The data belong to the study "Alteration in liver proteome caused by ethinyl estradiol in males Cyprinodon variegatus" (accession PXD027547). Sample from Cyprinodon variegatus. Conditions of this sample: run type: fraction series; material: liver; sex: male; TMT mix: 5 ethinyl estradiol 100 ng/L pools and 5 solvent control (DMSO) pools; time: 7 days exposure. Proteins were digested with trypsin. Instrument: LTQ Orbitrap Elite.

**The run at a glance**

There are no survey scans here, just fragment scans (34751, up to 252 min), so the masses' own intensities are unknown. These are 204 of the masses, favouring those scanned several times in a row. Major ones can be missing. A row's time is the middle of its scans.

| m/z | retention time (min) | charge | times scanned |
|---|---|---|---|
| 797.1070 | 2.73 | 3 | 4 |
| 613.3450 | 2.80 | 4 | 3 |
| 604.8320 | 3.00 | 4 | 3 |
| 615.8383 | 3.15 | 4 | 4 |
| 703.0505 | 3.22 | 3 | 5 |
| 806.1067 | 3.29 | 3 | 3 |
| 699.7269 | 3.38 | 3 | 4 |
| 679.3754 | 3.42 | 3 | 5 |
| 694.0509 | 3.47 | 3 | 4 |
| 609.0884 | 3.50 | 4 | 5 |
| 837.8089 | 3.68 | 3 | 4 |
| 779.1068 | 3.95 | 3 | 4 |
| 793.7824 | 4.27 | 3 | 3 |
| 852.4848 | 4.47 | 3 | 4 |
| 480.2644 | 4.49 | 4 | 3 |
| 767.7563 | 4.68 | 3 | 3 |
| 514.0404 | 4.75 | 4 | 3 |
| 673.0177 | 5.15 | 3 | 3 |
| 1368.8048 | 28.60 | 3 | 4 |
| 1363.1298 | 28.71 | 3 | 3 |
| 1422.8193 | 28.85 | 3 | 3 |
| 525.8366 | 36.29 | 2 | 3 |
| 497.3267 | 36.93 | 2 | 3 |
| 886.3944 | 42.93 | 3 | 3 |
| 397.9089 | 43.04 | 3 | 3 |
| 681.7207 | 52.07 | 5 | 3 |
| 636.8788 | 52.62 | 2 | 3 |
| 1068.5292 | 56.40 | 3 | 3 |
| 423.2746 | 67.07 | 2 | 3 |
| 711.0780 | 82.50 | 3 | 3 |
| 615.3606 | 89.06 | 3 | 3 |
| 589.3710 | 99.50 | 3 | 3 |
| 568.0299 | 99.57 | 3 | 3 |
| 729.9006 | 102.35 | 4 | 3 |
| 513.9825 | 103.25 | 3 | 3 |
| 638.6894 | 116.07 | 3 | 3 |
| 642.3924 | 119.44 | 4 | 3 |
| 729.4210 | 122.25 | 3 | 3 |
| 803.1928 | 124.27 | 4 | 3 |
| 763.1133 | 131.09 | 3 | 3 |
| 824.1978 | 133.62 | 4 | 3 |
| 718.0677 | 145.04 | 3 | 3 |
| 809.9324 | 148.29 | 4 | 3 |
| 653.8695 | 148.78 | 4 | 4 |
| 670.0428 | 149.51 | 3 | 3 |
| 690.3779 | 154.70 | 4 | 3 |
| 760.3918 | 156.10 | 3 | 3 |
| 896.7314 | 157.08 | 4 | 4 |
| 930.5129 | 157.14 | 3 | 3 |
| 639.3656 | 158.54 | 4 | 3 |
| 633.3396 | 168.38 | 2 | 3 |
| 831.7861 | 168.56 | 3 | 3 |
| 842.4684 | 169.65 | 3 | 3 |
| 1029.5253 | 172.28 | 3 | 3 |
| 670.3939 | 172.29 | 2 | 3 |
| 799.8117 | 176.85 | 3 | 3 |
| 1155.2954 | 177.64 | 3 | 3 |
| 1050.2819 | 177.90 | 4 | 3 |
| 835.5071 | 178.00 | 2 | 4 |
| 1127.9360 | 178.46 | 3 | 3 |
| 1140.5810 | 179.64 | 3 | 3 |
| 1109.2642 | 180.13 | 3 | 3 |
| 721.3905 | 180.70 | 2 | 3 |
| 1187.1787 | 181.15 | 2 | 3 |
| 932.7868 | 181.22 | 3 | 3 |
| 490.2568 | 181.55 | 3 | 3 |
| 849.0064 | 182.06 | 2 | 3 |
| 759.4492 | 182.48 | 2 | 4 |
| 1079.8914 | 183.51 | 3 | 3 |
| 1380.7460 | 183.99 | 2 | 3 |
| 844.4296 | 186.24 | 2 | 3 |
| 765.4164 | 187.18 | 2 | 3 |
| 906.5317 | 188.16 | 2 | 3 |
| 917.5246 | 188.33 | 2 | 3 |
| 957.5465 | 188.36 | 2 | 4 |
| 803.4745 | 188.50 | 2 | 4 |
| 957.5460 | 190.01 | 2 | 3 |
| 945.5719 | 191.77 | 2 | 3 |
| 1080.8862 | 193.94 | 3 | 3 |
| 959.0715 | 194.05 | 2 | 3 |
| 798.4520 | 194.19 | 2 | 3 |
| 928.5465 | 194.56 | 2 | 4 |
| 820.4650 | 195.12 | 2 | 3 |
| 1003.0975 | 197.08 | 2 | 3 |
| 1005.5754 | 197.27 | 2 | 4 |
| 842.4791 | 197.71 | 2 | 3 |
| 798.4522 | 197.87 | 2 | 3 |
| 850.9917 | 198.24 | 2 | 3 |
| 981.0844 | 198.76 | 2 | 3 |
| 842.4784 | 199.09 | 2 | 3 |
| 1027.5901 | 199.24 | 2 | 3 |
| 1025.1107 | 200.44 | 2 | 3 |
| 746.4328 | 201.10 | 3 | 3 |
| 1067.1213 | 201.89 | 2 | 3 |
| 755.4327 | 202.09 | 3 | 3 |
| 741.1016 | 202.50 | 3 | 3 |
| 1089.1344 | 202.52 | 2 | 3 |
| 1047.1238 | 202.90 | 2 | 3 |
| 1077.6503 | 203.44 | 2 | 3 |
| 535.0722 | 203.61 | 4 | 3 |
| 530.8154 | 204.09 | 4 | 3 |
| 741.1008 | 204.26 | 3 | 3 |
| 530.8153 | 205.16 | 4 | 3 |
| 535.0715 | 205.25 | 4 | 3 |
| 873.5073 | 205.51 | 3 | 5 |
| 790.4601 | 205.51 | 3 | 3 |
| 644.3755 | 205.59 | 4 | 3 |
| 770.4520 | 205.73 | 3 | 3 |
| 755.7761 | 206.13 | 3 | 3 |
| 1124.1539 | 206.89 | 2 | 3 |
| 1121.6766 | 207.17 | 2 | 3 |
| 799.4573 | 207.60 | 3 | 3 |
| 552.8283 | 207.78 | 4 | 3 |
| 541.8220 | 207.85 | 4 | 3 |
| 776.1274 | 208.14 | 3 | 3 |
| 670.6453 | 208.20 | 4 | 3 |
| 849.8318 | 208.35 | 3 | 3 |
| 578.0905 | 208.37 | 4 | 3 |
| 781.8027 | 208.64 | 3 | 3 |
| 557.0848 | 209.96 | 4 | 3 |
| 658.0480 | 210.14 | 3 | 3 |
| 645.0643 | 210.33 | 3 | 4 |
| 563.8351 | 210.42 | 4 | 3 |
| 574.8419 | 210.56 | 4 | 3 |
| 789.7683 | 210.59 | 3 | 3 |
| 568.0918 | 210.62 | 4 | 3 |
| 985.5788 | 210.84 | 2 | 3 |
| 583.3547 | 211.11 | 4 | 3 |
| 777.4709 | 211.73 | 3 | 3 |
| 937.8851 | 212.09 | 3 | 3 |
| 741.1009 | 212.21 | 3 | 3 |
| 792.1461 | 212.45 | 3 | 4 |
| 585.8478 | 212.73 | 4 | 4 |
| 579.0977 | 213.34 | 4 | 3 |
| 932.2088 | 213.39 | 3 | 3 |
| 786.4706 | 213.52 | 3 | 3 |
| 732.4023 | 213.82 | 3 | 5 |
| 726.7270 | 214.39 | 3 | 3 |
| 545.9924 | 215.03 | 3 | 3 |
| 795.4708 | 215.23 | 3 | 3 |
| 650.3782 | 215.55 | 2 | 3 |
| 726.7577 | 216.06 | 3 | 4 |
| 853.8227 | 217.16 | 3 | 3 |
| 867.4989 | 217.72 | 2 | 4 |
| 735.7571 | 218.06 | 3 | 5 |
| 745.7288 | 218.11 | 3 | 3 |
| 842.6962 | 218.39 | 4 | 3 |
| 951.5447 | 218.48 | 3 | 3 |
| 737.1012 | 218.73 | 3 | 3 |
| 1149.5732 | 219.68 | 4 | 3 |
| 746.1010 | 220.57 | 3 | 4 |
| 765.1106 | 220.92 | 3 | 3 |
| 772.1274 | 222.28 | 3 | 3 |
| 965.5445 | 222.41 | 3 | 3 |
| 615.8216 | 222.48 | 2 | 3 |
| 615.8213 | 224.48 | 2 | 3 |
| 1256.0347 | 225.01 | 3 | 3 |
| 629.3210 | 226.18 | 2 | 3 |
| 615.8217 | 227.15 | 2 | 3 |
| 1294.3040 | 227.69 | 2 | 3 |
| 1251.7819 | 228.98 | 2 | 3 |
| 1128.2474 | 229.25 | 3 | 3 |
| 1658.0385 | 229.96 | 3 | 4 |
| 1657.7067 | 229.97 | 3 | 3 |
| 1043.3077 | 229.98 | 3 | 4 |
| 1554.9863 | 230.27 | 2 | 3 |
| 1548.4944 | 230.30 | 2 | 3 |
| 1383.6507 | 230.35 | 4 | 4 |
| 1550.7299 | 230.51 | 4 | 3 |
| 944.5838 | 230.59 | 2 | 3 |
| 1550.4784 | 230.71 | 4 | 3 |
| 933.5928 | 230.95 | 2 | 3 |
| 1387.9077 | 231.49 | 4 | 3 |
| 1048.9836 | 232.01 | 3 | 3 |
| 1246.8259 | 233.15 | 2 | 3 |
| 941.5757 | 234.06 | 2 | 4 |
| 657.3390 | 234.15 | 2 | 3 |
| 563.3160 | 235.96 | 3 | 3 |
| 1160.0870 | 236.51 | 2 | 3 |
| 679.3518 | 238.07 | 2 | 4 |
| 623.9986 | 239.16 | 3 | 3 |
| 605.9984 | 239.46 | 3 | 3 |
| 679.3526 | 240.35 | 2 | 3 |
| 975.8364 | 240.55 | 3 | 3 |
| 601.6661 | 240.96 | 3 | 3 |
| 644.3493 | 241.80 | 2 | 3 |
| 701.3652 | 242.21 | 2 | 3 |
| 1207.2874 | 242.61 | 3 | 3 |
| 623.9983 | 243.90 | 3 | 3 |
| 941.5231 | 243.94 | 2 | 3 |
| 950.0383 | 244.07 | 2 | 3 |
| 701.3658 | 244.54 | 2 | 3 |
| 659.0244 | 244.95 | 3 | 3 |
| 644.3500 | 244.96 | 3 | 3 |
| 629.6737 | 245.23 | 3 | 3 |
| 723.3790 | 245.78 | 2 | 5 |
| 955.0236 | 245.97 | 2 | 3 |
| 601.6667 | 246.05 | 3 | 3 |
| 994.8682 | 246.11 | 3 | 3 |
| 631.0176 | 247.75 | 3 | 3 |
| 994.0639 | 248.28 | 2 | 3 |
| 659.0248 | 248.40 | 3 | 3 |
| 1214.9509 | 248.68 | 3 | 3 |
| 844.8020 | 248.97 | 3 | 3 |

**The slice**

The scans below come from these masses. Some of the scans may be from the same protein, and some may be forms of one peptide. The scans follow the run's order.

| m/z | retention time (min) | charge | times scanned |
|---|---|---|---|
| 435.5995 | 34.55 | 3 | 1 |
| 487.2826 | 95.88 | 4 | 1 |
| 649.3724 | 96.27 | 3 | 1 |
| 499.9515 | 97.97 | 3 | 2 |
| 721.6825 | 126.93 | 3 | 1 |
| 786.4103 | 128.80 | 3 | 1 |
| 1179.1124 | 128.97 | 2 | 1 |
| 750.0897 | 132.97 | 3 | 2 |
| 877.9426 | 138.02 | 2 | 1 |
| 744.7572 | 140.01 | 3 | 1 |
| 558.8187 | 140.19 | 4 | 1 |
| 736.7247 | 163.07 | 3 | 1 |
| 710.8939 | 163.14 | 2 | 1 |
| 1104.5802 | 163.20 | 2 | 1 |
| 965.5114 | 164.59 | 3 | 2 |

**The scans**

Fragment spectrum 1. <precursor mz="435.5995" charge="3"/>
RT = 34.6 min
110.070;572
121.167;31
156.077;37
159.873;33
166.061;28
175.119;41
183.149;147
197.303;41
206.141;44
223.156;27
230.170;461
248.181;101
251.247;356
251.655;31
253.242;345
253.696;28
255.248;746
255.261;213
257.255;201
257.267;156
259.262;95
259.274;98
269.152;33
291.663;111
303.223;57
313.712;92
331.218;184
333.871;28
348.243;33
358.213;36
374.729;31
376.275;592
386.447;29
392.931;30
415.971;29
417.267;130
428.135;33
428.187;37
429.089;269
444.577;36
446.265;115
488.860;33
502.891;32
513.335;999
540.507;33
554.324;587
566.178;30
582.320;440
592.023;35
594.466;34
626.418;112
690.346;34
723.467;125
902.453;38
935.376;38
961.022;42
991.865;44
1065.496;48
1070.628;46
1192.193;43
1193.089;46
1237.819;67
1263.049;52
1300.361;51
Candidates:
1. (+229.16)-TNHPLHK(+229.16) - probable, 90%
Ion assignments: 513.34 y2, 376.28 y1, 554.32 a3, 110.07 immonium H, 230.17 cleaved tag, 582.32 b3, 331.22 b1, 417.27 a2, 723.47 y4, 626.42 y3, 291.66 b3^2, 313.71 y3^2, 303.22 a1

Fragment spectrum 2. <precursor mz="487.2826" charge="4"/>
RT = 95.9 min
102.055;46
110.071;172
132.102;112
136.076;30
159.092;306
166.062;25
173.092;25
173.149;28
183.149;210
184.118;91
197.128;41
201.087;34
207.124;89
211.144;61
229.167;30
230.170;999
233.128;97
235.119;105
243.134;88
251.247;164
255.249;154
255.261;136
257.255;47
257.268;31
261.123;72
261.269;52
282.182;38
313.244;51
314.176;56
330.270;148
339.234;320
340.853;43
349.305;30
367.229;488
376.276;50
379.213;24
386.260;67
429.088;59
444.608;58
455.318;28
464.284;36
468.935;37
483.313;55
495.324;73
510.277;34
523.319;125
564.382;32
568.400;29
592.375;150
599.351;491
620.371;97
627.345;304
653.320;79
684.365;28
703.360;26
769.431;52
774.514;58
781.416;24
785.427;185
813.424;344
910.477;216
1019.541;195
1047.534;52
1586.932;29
Candidates:
1. (+229.16)-HPYWPHK(+229.16)PIAEL - confident, 99%
Ion assignments: 230.17 cleaved tag, 599.35 a3, 367.23 b1, 813.42 b4, 339.23 a1, 159.09 immonium W, 627.35 b3, 910.48 b5, 183.15 internal PI-CO, 1019.54 a6, 785.43 a4, 110.07 immonium H, 592.38 internal PHK(+229.16), 132.10 y1, 235.12 internal PH, 233.13 internal PY-CO, 184.12 b1^2, 207.12 internal PH-CO, 243.13 y2-H2O, 495.32 internal HK(+229.16), 261.12 internal PY, 211.14 internal PI, 314.18 b3^2, 1047.53 b6, 102.06 immonium E, 282.18 internal PIA, 468.94 b7^3, 464.28 b2, 201.09 internal AE, 136.08 immonium Y, 568.40 internal K(+229.16)PI, 455.32 internal K(+229.16)P, 173.09 internal AE-CO

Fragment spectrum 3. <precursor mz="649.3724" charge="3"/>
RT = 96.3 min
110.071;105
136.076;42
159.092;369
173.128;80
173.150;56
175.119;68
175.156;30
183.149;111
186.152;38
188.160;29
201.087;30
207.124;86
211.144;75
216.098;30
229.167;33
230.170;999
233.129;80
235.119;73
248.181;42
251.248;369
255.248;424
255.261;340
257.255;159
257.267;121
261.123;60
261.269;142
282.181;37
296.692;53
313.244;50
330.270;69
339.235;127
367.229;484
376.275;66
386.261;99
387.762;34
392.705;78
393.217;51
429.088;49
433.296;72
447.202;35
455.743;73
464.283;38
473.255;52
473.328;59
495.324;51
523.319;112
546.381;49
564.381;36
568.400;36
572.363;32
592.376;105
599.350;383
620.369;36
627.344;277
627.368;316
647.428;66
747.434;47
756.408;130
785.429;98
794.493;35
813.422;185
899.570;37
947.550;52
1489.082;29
Same neutral mass as scan 2, in a different charge state and at about the same time. Recurring here: scan 2's b1, b2, b3 and b4.
Candidates:
1. (+229.16)-HPYWPHK(+229.16)PIAEL - probable, 90%
Ion assignments: 230.17 cleaved tag, 367.23 b1, 599.35 a3, 159.09 immonium W, 627.34 b3, 813.42 b4, 339.24 a1, 592.38 internal PHK(+229.16), 110.07 immonium H, 785.43 a4, 455.74 b5^2, 136.08 immonium Y, 464.28 b2, 282.18 internal PIA, 899.57 y6, 568.40 internal K(+229.16)PI, 447.20 internal PYW

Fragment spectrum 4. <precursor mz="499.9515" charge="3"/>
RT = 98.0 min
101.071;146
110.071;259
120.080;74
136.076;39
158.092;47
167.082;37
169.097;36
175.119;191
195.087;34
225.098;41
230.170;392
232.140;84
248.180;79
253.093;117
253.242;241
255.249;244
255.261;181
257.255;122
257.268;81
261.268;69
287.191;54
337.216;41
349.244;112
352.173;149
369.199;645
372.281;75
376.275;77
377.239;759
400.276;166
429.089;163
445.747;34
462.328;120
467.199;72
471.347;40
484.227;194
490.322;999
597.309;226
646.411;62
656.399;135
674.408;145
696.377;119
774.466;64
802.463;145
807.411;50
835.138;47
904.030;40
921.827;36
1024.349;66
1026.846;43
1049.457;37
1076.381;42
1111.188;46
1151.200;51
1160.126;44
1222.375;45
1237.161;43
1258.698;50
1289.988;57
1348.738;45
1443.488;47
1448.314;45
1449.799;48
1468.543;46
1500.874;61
Candidates:
1. (+229.16)-FLPSQVIDHGR - confident, 99%
Ion assignments: 490.32 b2, 377.24 b1, 369.20 y3, 230.17 cleaved tag, 110.07 immonium H, 597.31 y5, 484.23 y4, 175.12 y1, 352.17 y3-NH3, 101.07 immonium Q, 802.46 b5, 674.41 b4, 656.40 b4-H2O, 462.33 a2, 696.38 y6, 253.09 internal DH, 349.24 a1, 232.14 y2, 120.08 immonium F, 467.20 y4-NH3, 774.47 a5, 646.41 a4, 807.41 y7-NH3, 158.09 y1-NH3, 225.10 internal DH-CO, 195.09 internal HG

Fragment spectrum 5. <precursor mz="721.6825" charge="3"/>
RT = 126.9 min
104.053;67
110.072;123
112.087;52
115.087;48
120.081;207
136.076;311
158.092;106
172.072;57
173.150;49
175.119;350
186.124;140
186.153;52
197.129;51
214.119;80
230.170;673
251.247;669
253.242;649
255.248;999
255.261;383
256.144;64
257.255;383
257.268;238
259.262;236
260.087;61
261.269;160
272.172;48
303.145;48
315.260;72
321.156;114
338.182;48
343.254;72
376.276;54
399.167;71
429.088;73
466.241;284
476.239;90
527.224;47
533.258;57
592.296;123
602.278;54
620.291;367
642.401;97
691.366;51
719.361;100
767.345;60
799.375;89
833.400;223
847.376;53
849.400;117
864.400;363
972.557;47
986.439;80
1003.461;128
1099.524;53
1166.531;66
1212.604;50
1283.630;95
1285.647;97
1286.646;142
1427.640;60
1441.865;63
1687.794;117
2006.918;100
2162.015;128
Candidates:
1. (+229.16)-MDGSVNFYRPWDQYR - confident, 99%
Ion assignments: 230.17 cleaved tag, 620.29 b4, 864.40 y6, 175.12 y1, 136.08 immonium Y, 466.24 y3, 833.40 b6, 120.08 immonium F, 592.30 a4, 849.40 b12^2, 1687.79 y13, 321.16 y2-NH3, 158.09 y1-NH3, 719.36 b5, 476.24 b2, 986.44 b14-NH3^2, 399.17 internal PWD, 104.05 immonium M, 1166.53 y8-NH3, 260.09 internal DGS, 1427.64 y10-NH3, 767.35 y5, 533.26 b3, 602.28 b4-H2O, 847.38 y6-NH3, 112.09 immonium R-NH3, 691.37 a5, 338.18 y2, 527.22 internal PWDQ

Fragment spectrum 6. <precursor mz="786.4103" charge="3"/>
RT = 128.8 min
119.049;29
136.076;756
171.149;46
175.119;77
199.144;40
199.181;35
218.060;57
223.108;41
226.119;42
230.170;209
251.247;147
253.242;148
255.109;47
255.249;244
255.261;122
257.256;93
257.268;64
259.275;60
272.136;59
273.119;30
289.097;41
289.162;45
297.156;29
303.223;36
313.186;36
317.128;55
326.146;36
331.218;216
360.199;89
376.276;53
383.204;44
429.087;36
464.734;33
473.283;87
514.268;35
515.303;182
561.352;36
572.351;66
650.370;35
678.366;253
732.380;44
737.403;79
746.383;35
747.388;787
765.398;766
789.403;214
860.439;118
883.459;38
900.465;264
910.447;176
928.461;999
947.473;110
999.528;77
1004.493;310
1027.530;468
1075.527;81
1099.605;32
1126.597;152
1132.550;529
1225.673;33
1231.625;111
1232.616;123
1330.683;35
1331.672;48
Candidates:
1. (+229.16)-TPSYSYVVVGAGSAGC(+57.02)VLANR - confident, 99%
Ion assignments: 928.46 b6, 747.39 b5-H2O, 765.40 b5, 136.08 immonium Y, 1132.55 y12, 1027.53 b7, 1004.49 y10, 900.47 a6, 678.37 b4, 331.22 b1, 789.40 y7, 230.17 cleaved tag, 515.30 b3, 910.45 b6-H2O, 1126.60 b8, 860.44 y8, 1231.63 y13, 947.47 y9, 360.20 y3, 473.28 y4, 1075.53 y11, 737.40 a5, 175.12 y1, 999.53 a7, 572.35 y5, 272.14 y2-NH3, 218.06 internal GC(+57.02), 317.13 internal GC(+57.02)V, 171.15 internal VV-CO, 289.16 y2, 732.38 y6, 289.10 internal AGC(+57.02), 199.14 internal VV, 303.22 a1, 650.37 a4, 1330.68 y14, 1225.67 b9, 273.12 internal GAGS

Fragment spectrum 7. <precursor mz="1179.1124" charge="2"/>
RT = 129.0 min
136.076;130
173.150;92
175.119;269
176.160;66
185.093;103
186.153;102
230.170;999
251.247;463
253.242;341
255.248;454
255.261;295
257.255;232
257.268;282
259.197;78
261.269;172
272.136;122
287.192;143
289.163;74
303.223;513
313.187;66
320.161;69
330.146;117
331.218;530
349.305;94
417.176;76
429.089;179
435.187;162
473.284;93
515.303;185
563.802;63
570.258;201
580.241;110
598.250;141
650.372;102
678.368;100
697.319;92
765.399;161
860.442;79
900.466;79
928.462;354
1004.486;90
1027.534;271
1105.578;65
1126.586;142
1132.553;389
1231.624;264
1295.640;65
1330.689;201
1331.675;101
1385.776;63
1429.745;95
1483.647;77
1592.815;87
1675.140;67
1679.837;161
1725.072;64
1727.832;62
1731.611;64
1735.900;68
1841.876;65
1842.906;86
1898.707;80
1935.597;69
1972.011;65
Same neutral mass as scan 6, in a different charge state and at about the same time. Shared peaks include scan 6's y1, y2, y4, y8, y10, y12, y13 and y14.
Candidates:
1. (+229.16)-TPSYSYVVVGAGSAGC(+57.02)VLANR - confident, 99%
Ion assignments: 230.17 cleaved tag, 331.22 b1, 303.22 a1, 1132.55 y12, 928.46 b6, 1027.53 b7, 175.12 y1, 1231.62 y13, 1330.69 y14, 515.30 b3, 435.19 internal PSYS, 765.40 b5, 1679.84 y17, 1126.59 b8, 598.25 internal PSYSY, 136.08 immonium Y, 272.14 y2-NH3, 185.09 internal PS, 650.37 a4, 678.37 b4, 1429.75 y15, 473.28 y4, 697.32 internal PSYSYV, 1004.49 y10, 1592.82 y16, 1842.91 y18, 900.47 a6, 860.44 y8, 289.16 y2

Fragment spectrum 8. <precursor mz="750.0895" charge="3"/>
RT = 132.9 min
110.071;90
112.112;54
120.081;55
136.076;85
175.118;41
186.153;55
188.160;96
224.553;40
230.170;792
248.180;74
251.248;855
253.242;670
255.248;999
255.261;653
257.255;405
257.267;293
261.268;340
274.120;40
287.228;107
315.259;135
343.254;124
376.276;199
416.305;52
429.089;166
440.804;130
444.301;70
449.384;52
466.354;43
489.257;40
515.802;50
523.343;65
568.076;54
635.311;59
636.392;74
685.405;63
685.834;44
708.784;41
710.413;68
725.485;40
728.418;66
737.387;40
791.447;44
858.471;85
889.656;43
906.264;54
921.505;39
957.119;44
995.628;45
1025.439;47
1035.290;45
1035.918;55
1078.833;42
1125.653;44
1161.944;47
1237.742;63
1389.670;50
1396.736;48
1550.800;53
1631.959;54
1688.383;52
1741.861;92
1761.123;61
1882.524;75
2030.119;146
Candidates:
1. (+229.16)-ITM(+15.99)YEQELDK(+229.16)FK(+229.16) - probable, 90%
Ion assignments: 230.17 cleaved tag, 376.28 y1, 315.26 a1, 440.80 y3^2, 343.25 b1, 136.08 immonium Y, 444.30 b2, 523.34 y2, 120.08 immonium F, 416.31 a2, 995.63 y4

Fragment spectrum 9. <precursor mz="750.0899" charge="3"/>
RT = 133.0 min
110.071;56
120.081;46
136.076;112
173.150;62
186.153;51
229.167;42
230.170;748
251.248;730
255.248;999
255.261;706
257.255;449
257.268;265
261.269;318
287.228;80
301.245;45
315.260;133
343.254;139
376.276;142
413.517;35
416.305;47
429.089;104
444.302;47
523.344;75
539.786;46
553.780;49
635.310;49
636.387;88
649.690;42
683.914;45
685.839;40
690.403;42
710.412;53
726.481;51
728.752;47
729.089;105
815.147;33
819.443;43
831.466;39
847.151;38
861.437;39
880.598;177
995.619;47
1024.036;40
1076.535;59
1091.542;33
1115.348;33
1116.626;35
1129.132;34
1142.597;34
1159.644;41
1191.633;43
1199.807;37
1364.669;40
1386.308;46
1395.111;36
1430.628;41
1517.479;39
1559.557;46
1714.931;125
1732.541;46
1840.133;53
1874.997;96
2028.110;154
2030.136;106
Same precursor as scan 8 and at about the same time. Shared peaks include that scan's b1, b2, y1, y2 and y4.
Candidates:
1. (+229.16)-ITM(+15.99)YEQELDK(+229.16)FK(+229.16) - probable, 90%
Ion assignments: 230.17 cleaved tag, 880.60 y3, 376.28 y1, 343.25 b1, 315.26 a1, 136.08 immonium Y, 729.09 parent-CH4SO^3 isotope, 523.34 y2, 444.30 b2, 416.31 a2, 728.75 parent-CH4SO^3, 995.62 y4, 120.08 immonium F, 819.44 b5-CH4SO, 690.40 b4-CH4SO

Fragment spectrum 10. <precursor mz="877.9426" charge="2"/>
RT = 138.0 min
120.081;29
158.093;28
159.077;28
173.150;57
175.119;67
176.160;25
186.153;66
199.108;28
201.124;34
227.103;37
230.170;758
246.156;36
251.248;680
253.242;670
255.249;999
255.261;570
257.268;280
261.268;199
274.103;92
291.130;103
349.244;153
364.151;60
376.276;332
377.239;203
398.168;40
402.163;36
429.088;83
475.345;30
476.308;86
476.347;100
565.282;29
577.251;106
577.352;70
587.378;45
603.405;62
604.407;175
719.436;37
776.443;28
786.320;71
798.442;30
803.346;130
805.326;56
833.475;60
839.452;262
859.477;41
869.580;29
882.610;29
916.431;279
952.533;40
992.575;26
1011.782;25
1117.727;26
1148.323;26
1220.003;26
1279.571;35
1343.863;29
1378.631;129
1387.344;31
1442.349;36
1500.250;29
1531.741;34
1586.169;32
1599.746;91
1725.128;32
Candidates:
1. (+229.16)-FVTFDLPEGNC(+57.02)AR - confident, 99%
Ion assignments: 230.17 cleaved tag, 916.43 y8, 839.45 b5, 377.24 b1, 349.24 a1, 803.35 y7, 1378.63 y12, 577.25 y5, 476.31 b2, 786.32 y7-NH3, 577.35 b3, 175.12 y1, 364.15 internal TFD, 398.17 internal PEGN, 952.53 b6, 246.16 y2, 1279.57 y11, 120.08 immonium F, 158.09 y1-NH3

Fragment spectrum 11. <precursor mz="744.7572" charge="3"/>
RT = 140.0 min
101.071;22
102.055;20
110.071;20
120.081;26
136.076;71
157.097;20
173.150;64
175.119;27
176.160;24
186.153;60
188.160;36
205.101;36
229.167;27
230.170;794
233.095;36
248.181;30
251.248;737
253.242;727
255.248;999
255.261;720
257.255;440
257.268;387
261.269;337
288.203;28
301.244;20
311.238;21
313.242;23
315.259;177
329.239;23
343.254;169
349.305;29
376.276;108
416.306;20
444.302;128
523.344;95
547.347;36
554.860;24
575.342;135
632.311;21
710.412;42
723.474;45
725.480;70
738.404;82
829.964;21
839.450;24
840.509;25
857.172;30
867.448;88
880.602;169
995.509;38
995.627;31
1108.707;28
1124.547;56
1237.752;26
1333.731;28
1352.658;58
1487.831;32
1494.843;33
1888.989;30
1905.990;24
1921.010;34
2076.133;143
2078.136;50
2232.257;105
Relative to scan 8, the neutral mass is about 16.00 Da lighter. The peaks in common include that scan's b1, b2, y1, y2 and y4.
Candidates:
1. (+229.16)-ITMYEQELDK(+229.16)FK(+229.16) - confident, 99%
Ion assignments: 230.17 cleaved tag, 315.26 a1, 343.25 b1, 880.60 y3, 575.34 b3, 444.30 b2, 376.28 y1, 2232.26 parent, 523.34 y2, 867.45 b5, 738.40 b4, 136.08 immonium Y, 1352.66 b9, 1124.55 b7, 710.41 a4, 995.51 b6, 547.35 a3, 1494.84 y8, 995.63 y4, 1108.71 y5, 120.08 immonium F, 1237.75 y6, 554.86 y5^2, 839.45 a5, 101.07 immonium Q, 102.06 immonium E, 416.31 a2

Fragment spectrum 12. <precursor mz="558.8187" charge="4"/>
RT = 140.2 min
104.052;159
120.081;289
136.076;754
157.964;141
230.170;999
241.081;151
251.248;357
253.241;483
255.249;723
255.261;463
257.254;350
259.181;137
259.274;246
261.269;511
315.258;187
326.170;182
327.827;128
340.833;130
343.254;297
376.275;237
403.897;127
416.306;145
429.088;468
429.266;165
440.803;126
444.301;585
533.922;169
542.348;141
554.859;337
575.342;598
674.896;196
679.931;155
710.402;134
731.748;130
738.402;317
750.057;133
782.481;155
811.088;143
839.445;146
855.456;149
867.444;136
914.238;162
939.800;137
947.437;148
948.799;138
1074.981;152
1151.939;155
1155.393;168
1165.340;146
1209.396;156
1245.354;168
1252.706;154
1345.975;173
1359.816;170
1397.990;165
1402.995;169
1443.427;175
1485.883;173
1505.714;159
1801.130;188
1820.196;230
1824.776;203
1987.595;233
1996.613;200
Same neutral mass as scan 11, at another charge and at about the same time. Shared peaks include scan 11's b1, b2, b3, b4, b5, y1 and y5^2.
Candidates:
1. (+229.16)-ITMYEQELDK(+229.16)FK(+229.16) - confident, 99%
Ion assignments: 230.17 cleaved tag, 136.08 immonium Y, 575.34 b3, 444.30 b2, 554.86 y5^2, 738.40 b4, 343.25 b1, 120.08 immonium F, 376.28 y1, 674.90 y7-NH3^2, 315.26 a1, 104.05 immonium M, 855.46 b10^2, 416.31 a2, 867.44 b5, 440.80 y3^2

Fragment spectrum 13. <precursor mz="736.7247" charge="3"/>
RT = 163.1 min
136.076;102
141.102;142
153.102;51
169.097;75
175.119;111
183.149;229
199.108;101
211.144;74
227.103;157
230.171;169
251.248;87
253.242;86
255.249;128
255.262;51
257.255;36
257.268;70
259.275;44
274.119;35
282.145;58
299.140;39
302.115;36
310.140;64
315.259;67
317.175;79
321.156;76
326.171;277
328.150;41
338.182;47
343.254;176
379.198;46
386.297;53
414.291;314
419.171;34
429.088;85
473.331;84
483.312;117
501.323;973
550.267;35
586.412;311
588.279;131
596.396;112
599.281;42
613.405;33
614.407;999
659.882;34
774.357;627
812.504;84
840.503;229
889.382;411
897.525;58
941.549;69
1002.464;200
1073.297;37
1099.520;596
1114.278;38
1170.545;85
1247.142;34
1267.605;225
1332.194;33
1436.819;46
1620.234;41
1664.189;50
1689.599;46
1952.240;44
Candidates:
1. (+229.16)-LASLPETPAPIDWSYYR - confident, 99%
Ion assignments: 614.41 b4, 501.32 b3, 774.36 y5, 1099.52 y8, 889.38 y6, 414.29 b2, 586.41 a4, 326.17 internal PID, 183.15 internal LP-CO, 840.50 b6, 1267.61 y10, 1002.46 y7, 343.25 b1, 230.17 cleaved tag, 227.10 internal PE, 141.10 internal PA-CO, 588.28 y4, 483.31 b3-H2O, 596.40 b4-H2O, 175.12 y1, 136.08 immonium Y, 199.11 internal TP, 473.33 a3, 812.50 a6, 321.16 y2-NH3, 169.10 internal PA, 211.14 internal LP, 941.55 b7, 315.26 a1, 310.14 internal PET-H2O, 386.30 a2, 338.18 y2, 599.28 internal PIDWS, 328.15 internal PET, 302.12 internal DW, 550.27 y8^2, 274.12 internal WS

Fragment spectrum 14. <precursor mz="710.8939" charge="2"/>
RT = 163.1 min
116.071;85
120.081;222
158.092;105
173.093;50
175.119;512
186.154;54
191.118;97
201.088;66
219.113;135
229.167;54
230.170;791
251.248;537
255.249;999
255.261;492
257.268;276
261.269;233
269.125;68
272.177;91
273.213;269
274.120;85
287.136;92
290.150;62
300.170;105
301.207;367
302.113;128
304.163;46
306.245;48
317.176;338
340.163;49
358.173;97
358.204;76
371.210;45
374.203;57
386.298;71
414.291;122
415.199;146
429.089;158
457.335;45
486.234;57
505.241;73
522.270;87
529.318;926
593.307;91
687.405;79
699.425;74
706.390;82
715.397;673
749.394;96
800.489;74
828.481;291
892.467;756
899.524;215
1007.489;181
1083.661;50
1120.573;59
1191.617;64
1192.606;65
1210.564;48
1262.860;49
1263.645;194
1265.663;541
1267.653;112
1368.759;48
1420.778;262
Candidates:
1. (+229.16)-AIDWLAFAER - confident, 99%
Ion assignments: 529.32 b3, 230.17 cleaved tag, 892.47 y7, 715.40 b4, 175.12 y1, 301.21 b1, 828.48 b5, 273.21 a1, 1420.78 parent, 120.08 immonium F, 899.52 b6, 1007.49 y8, 415.20 internal IDW, 219.11 internal AF, 302.11 internal DW, 414.29 b2, 158.09 y1-NH3, 300.17 internal WL, 191.12 internal AF-CO, 358.17 y3-NH3, 287.14 y2-NH3, 593.31 y5, 272.18 internal WL-CO, 522.27 y4, 274.12 internal DW-CO, 706.39 y6, 687.41 a4, 800.49 a5, 505.24 y4-NH3, 386.30 a2, 201.09 internal AE, 290.15 internal AFA, 1120.57 y9, 486.23 internal DWLA, 173.09 internal AE-CO, 304.16 y2, 371.21 internal WLA

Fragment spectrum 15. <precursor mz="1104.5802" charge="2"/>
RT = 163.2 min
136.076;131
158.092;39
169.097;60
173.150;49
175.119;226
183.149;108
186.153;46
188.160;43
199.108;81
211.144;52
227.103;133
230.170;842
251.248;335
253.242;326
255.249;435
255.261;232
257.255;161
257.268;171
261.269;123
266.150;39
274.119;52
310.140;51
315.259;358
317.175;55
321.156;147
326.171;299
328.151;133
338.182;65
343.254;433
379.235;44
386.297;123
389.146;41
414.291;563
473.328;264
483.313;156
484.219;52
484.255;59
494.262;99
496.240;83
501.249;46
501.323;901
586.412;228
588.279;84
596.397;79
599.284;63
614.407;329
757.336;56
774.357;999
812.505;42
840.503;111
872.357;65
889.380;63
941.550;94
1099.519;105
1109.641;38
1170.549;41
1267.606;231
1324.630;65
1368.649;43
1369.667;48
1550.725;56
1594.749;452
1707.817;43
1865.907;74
Same neutral mass as scan 13, at another charge and at about the same time. Shared peaks include scan 13's b7, y1, y2, y4, y5, y6, y8 and y10.
Candidates:
1. (+229.16)-LASLPETPAPIDWSYYR - confident, 99%
Ion assignments: 774.36 y5, 501.32 b3, 230.17 cleaved tag, 414.29 b2, 1594.75 y13, 343.25 b1, 315.26 a1, 614.41 b4, 326.17 internal PID, 473.33 a3, 1267.61 y10, 586.41 a4, 175.12 y1, 483.31 b3-H2O, 321.16 y2-NH3, 227.10 internal PE, 328.15 internal PET, 136.08 immonium Y, 386.30 a2, 840.50 b6, 183.15 internal LP-CO, 1099.52 y8, 494.26 internal PAPID, 941.55 b7, 588.28 y4, 496.24 internal PETPA, 199.11 internal TP, 596.40 b4-H2O, 1865.91 y16, 338.18 y2, 872.36 y6-NH3, 889.38 y6, 599.28 internal PIDWS, 169.10 internal PA, 757.34 y5-NH3, 484.22 y3-NH3, 211.14 internal LP, 274.12 internal WS, 310.14 internal PET-H2O, 501.25 y3, 379.24 internal PAPI, 1368.65 y11, 812.51 a6, 1170.55 y9, 389.15 internal DWS, 158.09 y1-NH3, 266.15 internal PAP, 1109.64 b9

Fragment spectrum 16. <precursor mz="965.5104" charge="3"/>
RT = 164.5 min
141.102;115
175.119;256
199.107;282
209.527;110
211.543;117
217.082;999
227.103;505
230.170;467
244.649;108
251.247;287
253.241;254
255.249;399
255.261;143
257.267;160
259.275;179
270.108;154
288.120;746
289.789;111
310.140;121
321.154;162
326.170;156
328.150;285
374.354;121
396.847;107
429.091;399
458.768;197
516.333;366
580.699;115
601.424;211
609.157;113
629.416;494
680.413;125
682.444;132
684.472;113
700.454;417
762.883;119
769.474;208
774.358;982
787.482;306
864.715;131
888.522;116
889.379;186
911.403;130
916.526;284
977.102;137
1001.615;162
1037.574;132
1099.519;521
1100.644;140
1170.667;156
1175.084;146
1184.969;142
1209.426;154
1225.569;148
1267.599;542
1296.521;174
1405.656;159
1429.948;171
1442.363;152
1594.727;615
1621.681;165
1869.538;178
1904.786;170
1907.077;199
Against scan 13, this peptide measures about 686.36 Da heavier. Recurring here: scan 13's y1, y5, y6, y8 and y10. Shifted by that mass: scan 13's b2 to 1100.64 (b9 here).
Candidates:
1. TDAISAK(+229.16)LASLPETPAPIDWSYYR - probable, 90%
Ion assignments: 217.08 b2, 774.36 y5, 288.12 b3, 1594.73 y13, 1267.60 y10, 1099.52 y8, 629.42 internal ISAK(+229.16), 230.17 cleaved tag, 516.33 internal SAK(+229.16), 328.15 internal PET, 916.53 b7, 175.12 y1, 458.77 b7^2, 889.38 y6, 321.15 y2-NH3, 326.17 internal PID, 1170.67 b10-NH3, 270.11 b3-H2O, 1100.64 b9, 310.14 internal PET-H2O

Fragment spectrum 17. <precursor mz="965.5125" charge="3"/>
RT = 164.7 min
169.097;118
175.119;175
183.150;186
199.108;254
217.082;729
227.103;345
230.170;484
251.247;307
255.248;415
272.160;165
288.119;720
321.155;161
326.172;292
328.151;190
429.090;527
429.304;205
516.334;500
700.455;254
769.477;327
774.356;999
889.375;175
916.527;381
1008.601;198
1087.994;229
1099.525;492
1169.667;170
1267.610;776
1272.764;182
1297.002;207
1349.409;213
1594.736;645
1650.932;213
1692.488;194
Same precursor as scan 16 and at about the same time. The peaks in common include that scan's b2, b3, b7, y1, y5, y8 and y10.
Candidates:
1. TDAISAK(+229.16)LASLPETPAPIDWSYYR - probable, 90%
Ion assignments: 774.36 y5, 1267.61 y10, 217.08 b2, 288.12 b3, 516.33 internal SAK(+229.16), 1099.53 y8, 230.17 cleaved tag, 916.53 b7, 227.10 internal PE, 326.17 internal PID, 199.11 internal TP, 429.30 internal AK(+229.16), 328.15 internal PET, 175.12 y1, 1169.67 b10-H2O, 272.16 internal AIS, 321.16 y2-NH3, 169.10 internal PA

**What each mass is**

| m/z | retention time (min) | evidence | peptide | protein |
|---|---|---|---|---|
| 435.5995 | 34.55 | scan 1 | (+229.16)-TNHPLHK(+229.16) | Choline dehydrogenase (A0A3Q2FCK5) |
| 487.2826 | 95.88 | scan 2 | (+229.16)-HPYWPHK(+229.16)PIAEL | ATP synthase subunit d, mitochondrial (A0A3Q2EHS2) |
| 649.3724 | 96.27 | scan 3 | (+229.16)-HPYWPHK(+229.16)PIAEL | ATP synthase subunit d, mitochondrial (A0A3Q2EHS2) |
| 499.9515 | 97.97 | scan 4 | (+229.16)-FLPSQVIDHGR | Choline dehydrogenase (A0A3Q2FCK5) |
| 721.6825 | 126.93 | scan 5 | (+229.16)-MDGSVNFYRPWDQYR | Microfibril associated protein 4 (A0A3Q2CUR8) |
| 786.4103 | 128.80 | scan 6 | (+229.16)-TPSYSYVVVGAGSAGC(+57.02)VLANR | Choline dehydrogenase (A0A3Q2FCK5) |
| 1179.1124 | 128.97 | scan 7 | (+229.16)-TPSYSYVVVGAGSAGC(+57.02)VLANR | Choline dehydrogenase (A0A3Q2FCK5) |
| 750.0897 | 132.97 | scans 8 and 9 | (+229.16)-ITM(+15.99)YEQELDK(+229.16)FK(+229.16) | ATP synthase subunit d, mitochondrial (A0A3Q2EHS2) |
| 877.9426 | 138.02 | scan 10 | (+229.16)-FVTFDLPEGNC(+57.02)AR | Microfibril associated protein 4 (A0A3Q2CUR8) |
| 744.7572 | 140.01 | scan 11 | (+229.16)-ITMYEQELDK(+229.16)FK(+229.16) | ATP synthase subunit d, mitochondrial (A0A3Q2EHS2) |
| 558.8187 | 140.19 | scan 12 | (+229.16)-ITMYEQELDK(+229.16)FK(+229.16) | ATP synthase subunit d, mitochondrial (A0A3Q2EHS2) |
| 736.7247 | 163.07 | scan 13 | (+229.16)-LASLPETPAPIDWSYYR | ATP synthase subunit d, mitochondrial (A0A3Q2EHS2) |
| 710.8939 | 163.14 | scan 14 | (+229.16)-AIDWLAFAER | ATP synthase subunit d, mitochondrial (A0A3Q2EHS2) |
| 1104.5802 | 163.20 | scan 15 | (+229.16)-LASLPETPAPIDWSYYR | ATP synthase subunit d, mitochondrial (A0A3Q2EHS2) |
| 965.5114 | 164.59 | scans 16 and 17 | TDAISAK(+229.16)LASLPETPAPIDWSYYR | ATP synthase subunit d, mitochondrial (A0A3Q2EHS2) |

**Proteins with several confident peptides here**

- Scans 1, 4, 6 and 7: 3 peptides of Choline dehydrogenase (A0A3Q2FCK5). These scans cover residues 49-69, 205-211 and 413-423 of its 605 residues.
- Scans 2, 3, 8, 9, 11, 12, 13, 14, 15, 16 and 17: 5 peptides of ATP synthase subunit d, mitochondrial (A0A3Q2EHS2). These scans cover residues 10-19, 35-58, 112-123 and 150-161 of its 161 residues.
- Scans 5 and 10: 2 peptides of Microfibril associated protein 4 (A0A3Q2CUR8). These scans cover residues 59-73 and 153-165 of its 221 residues.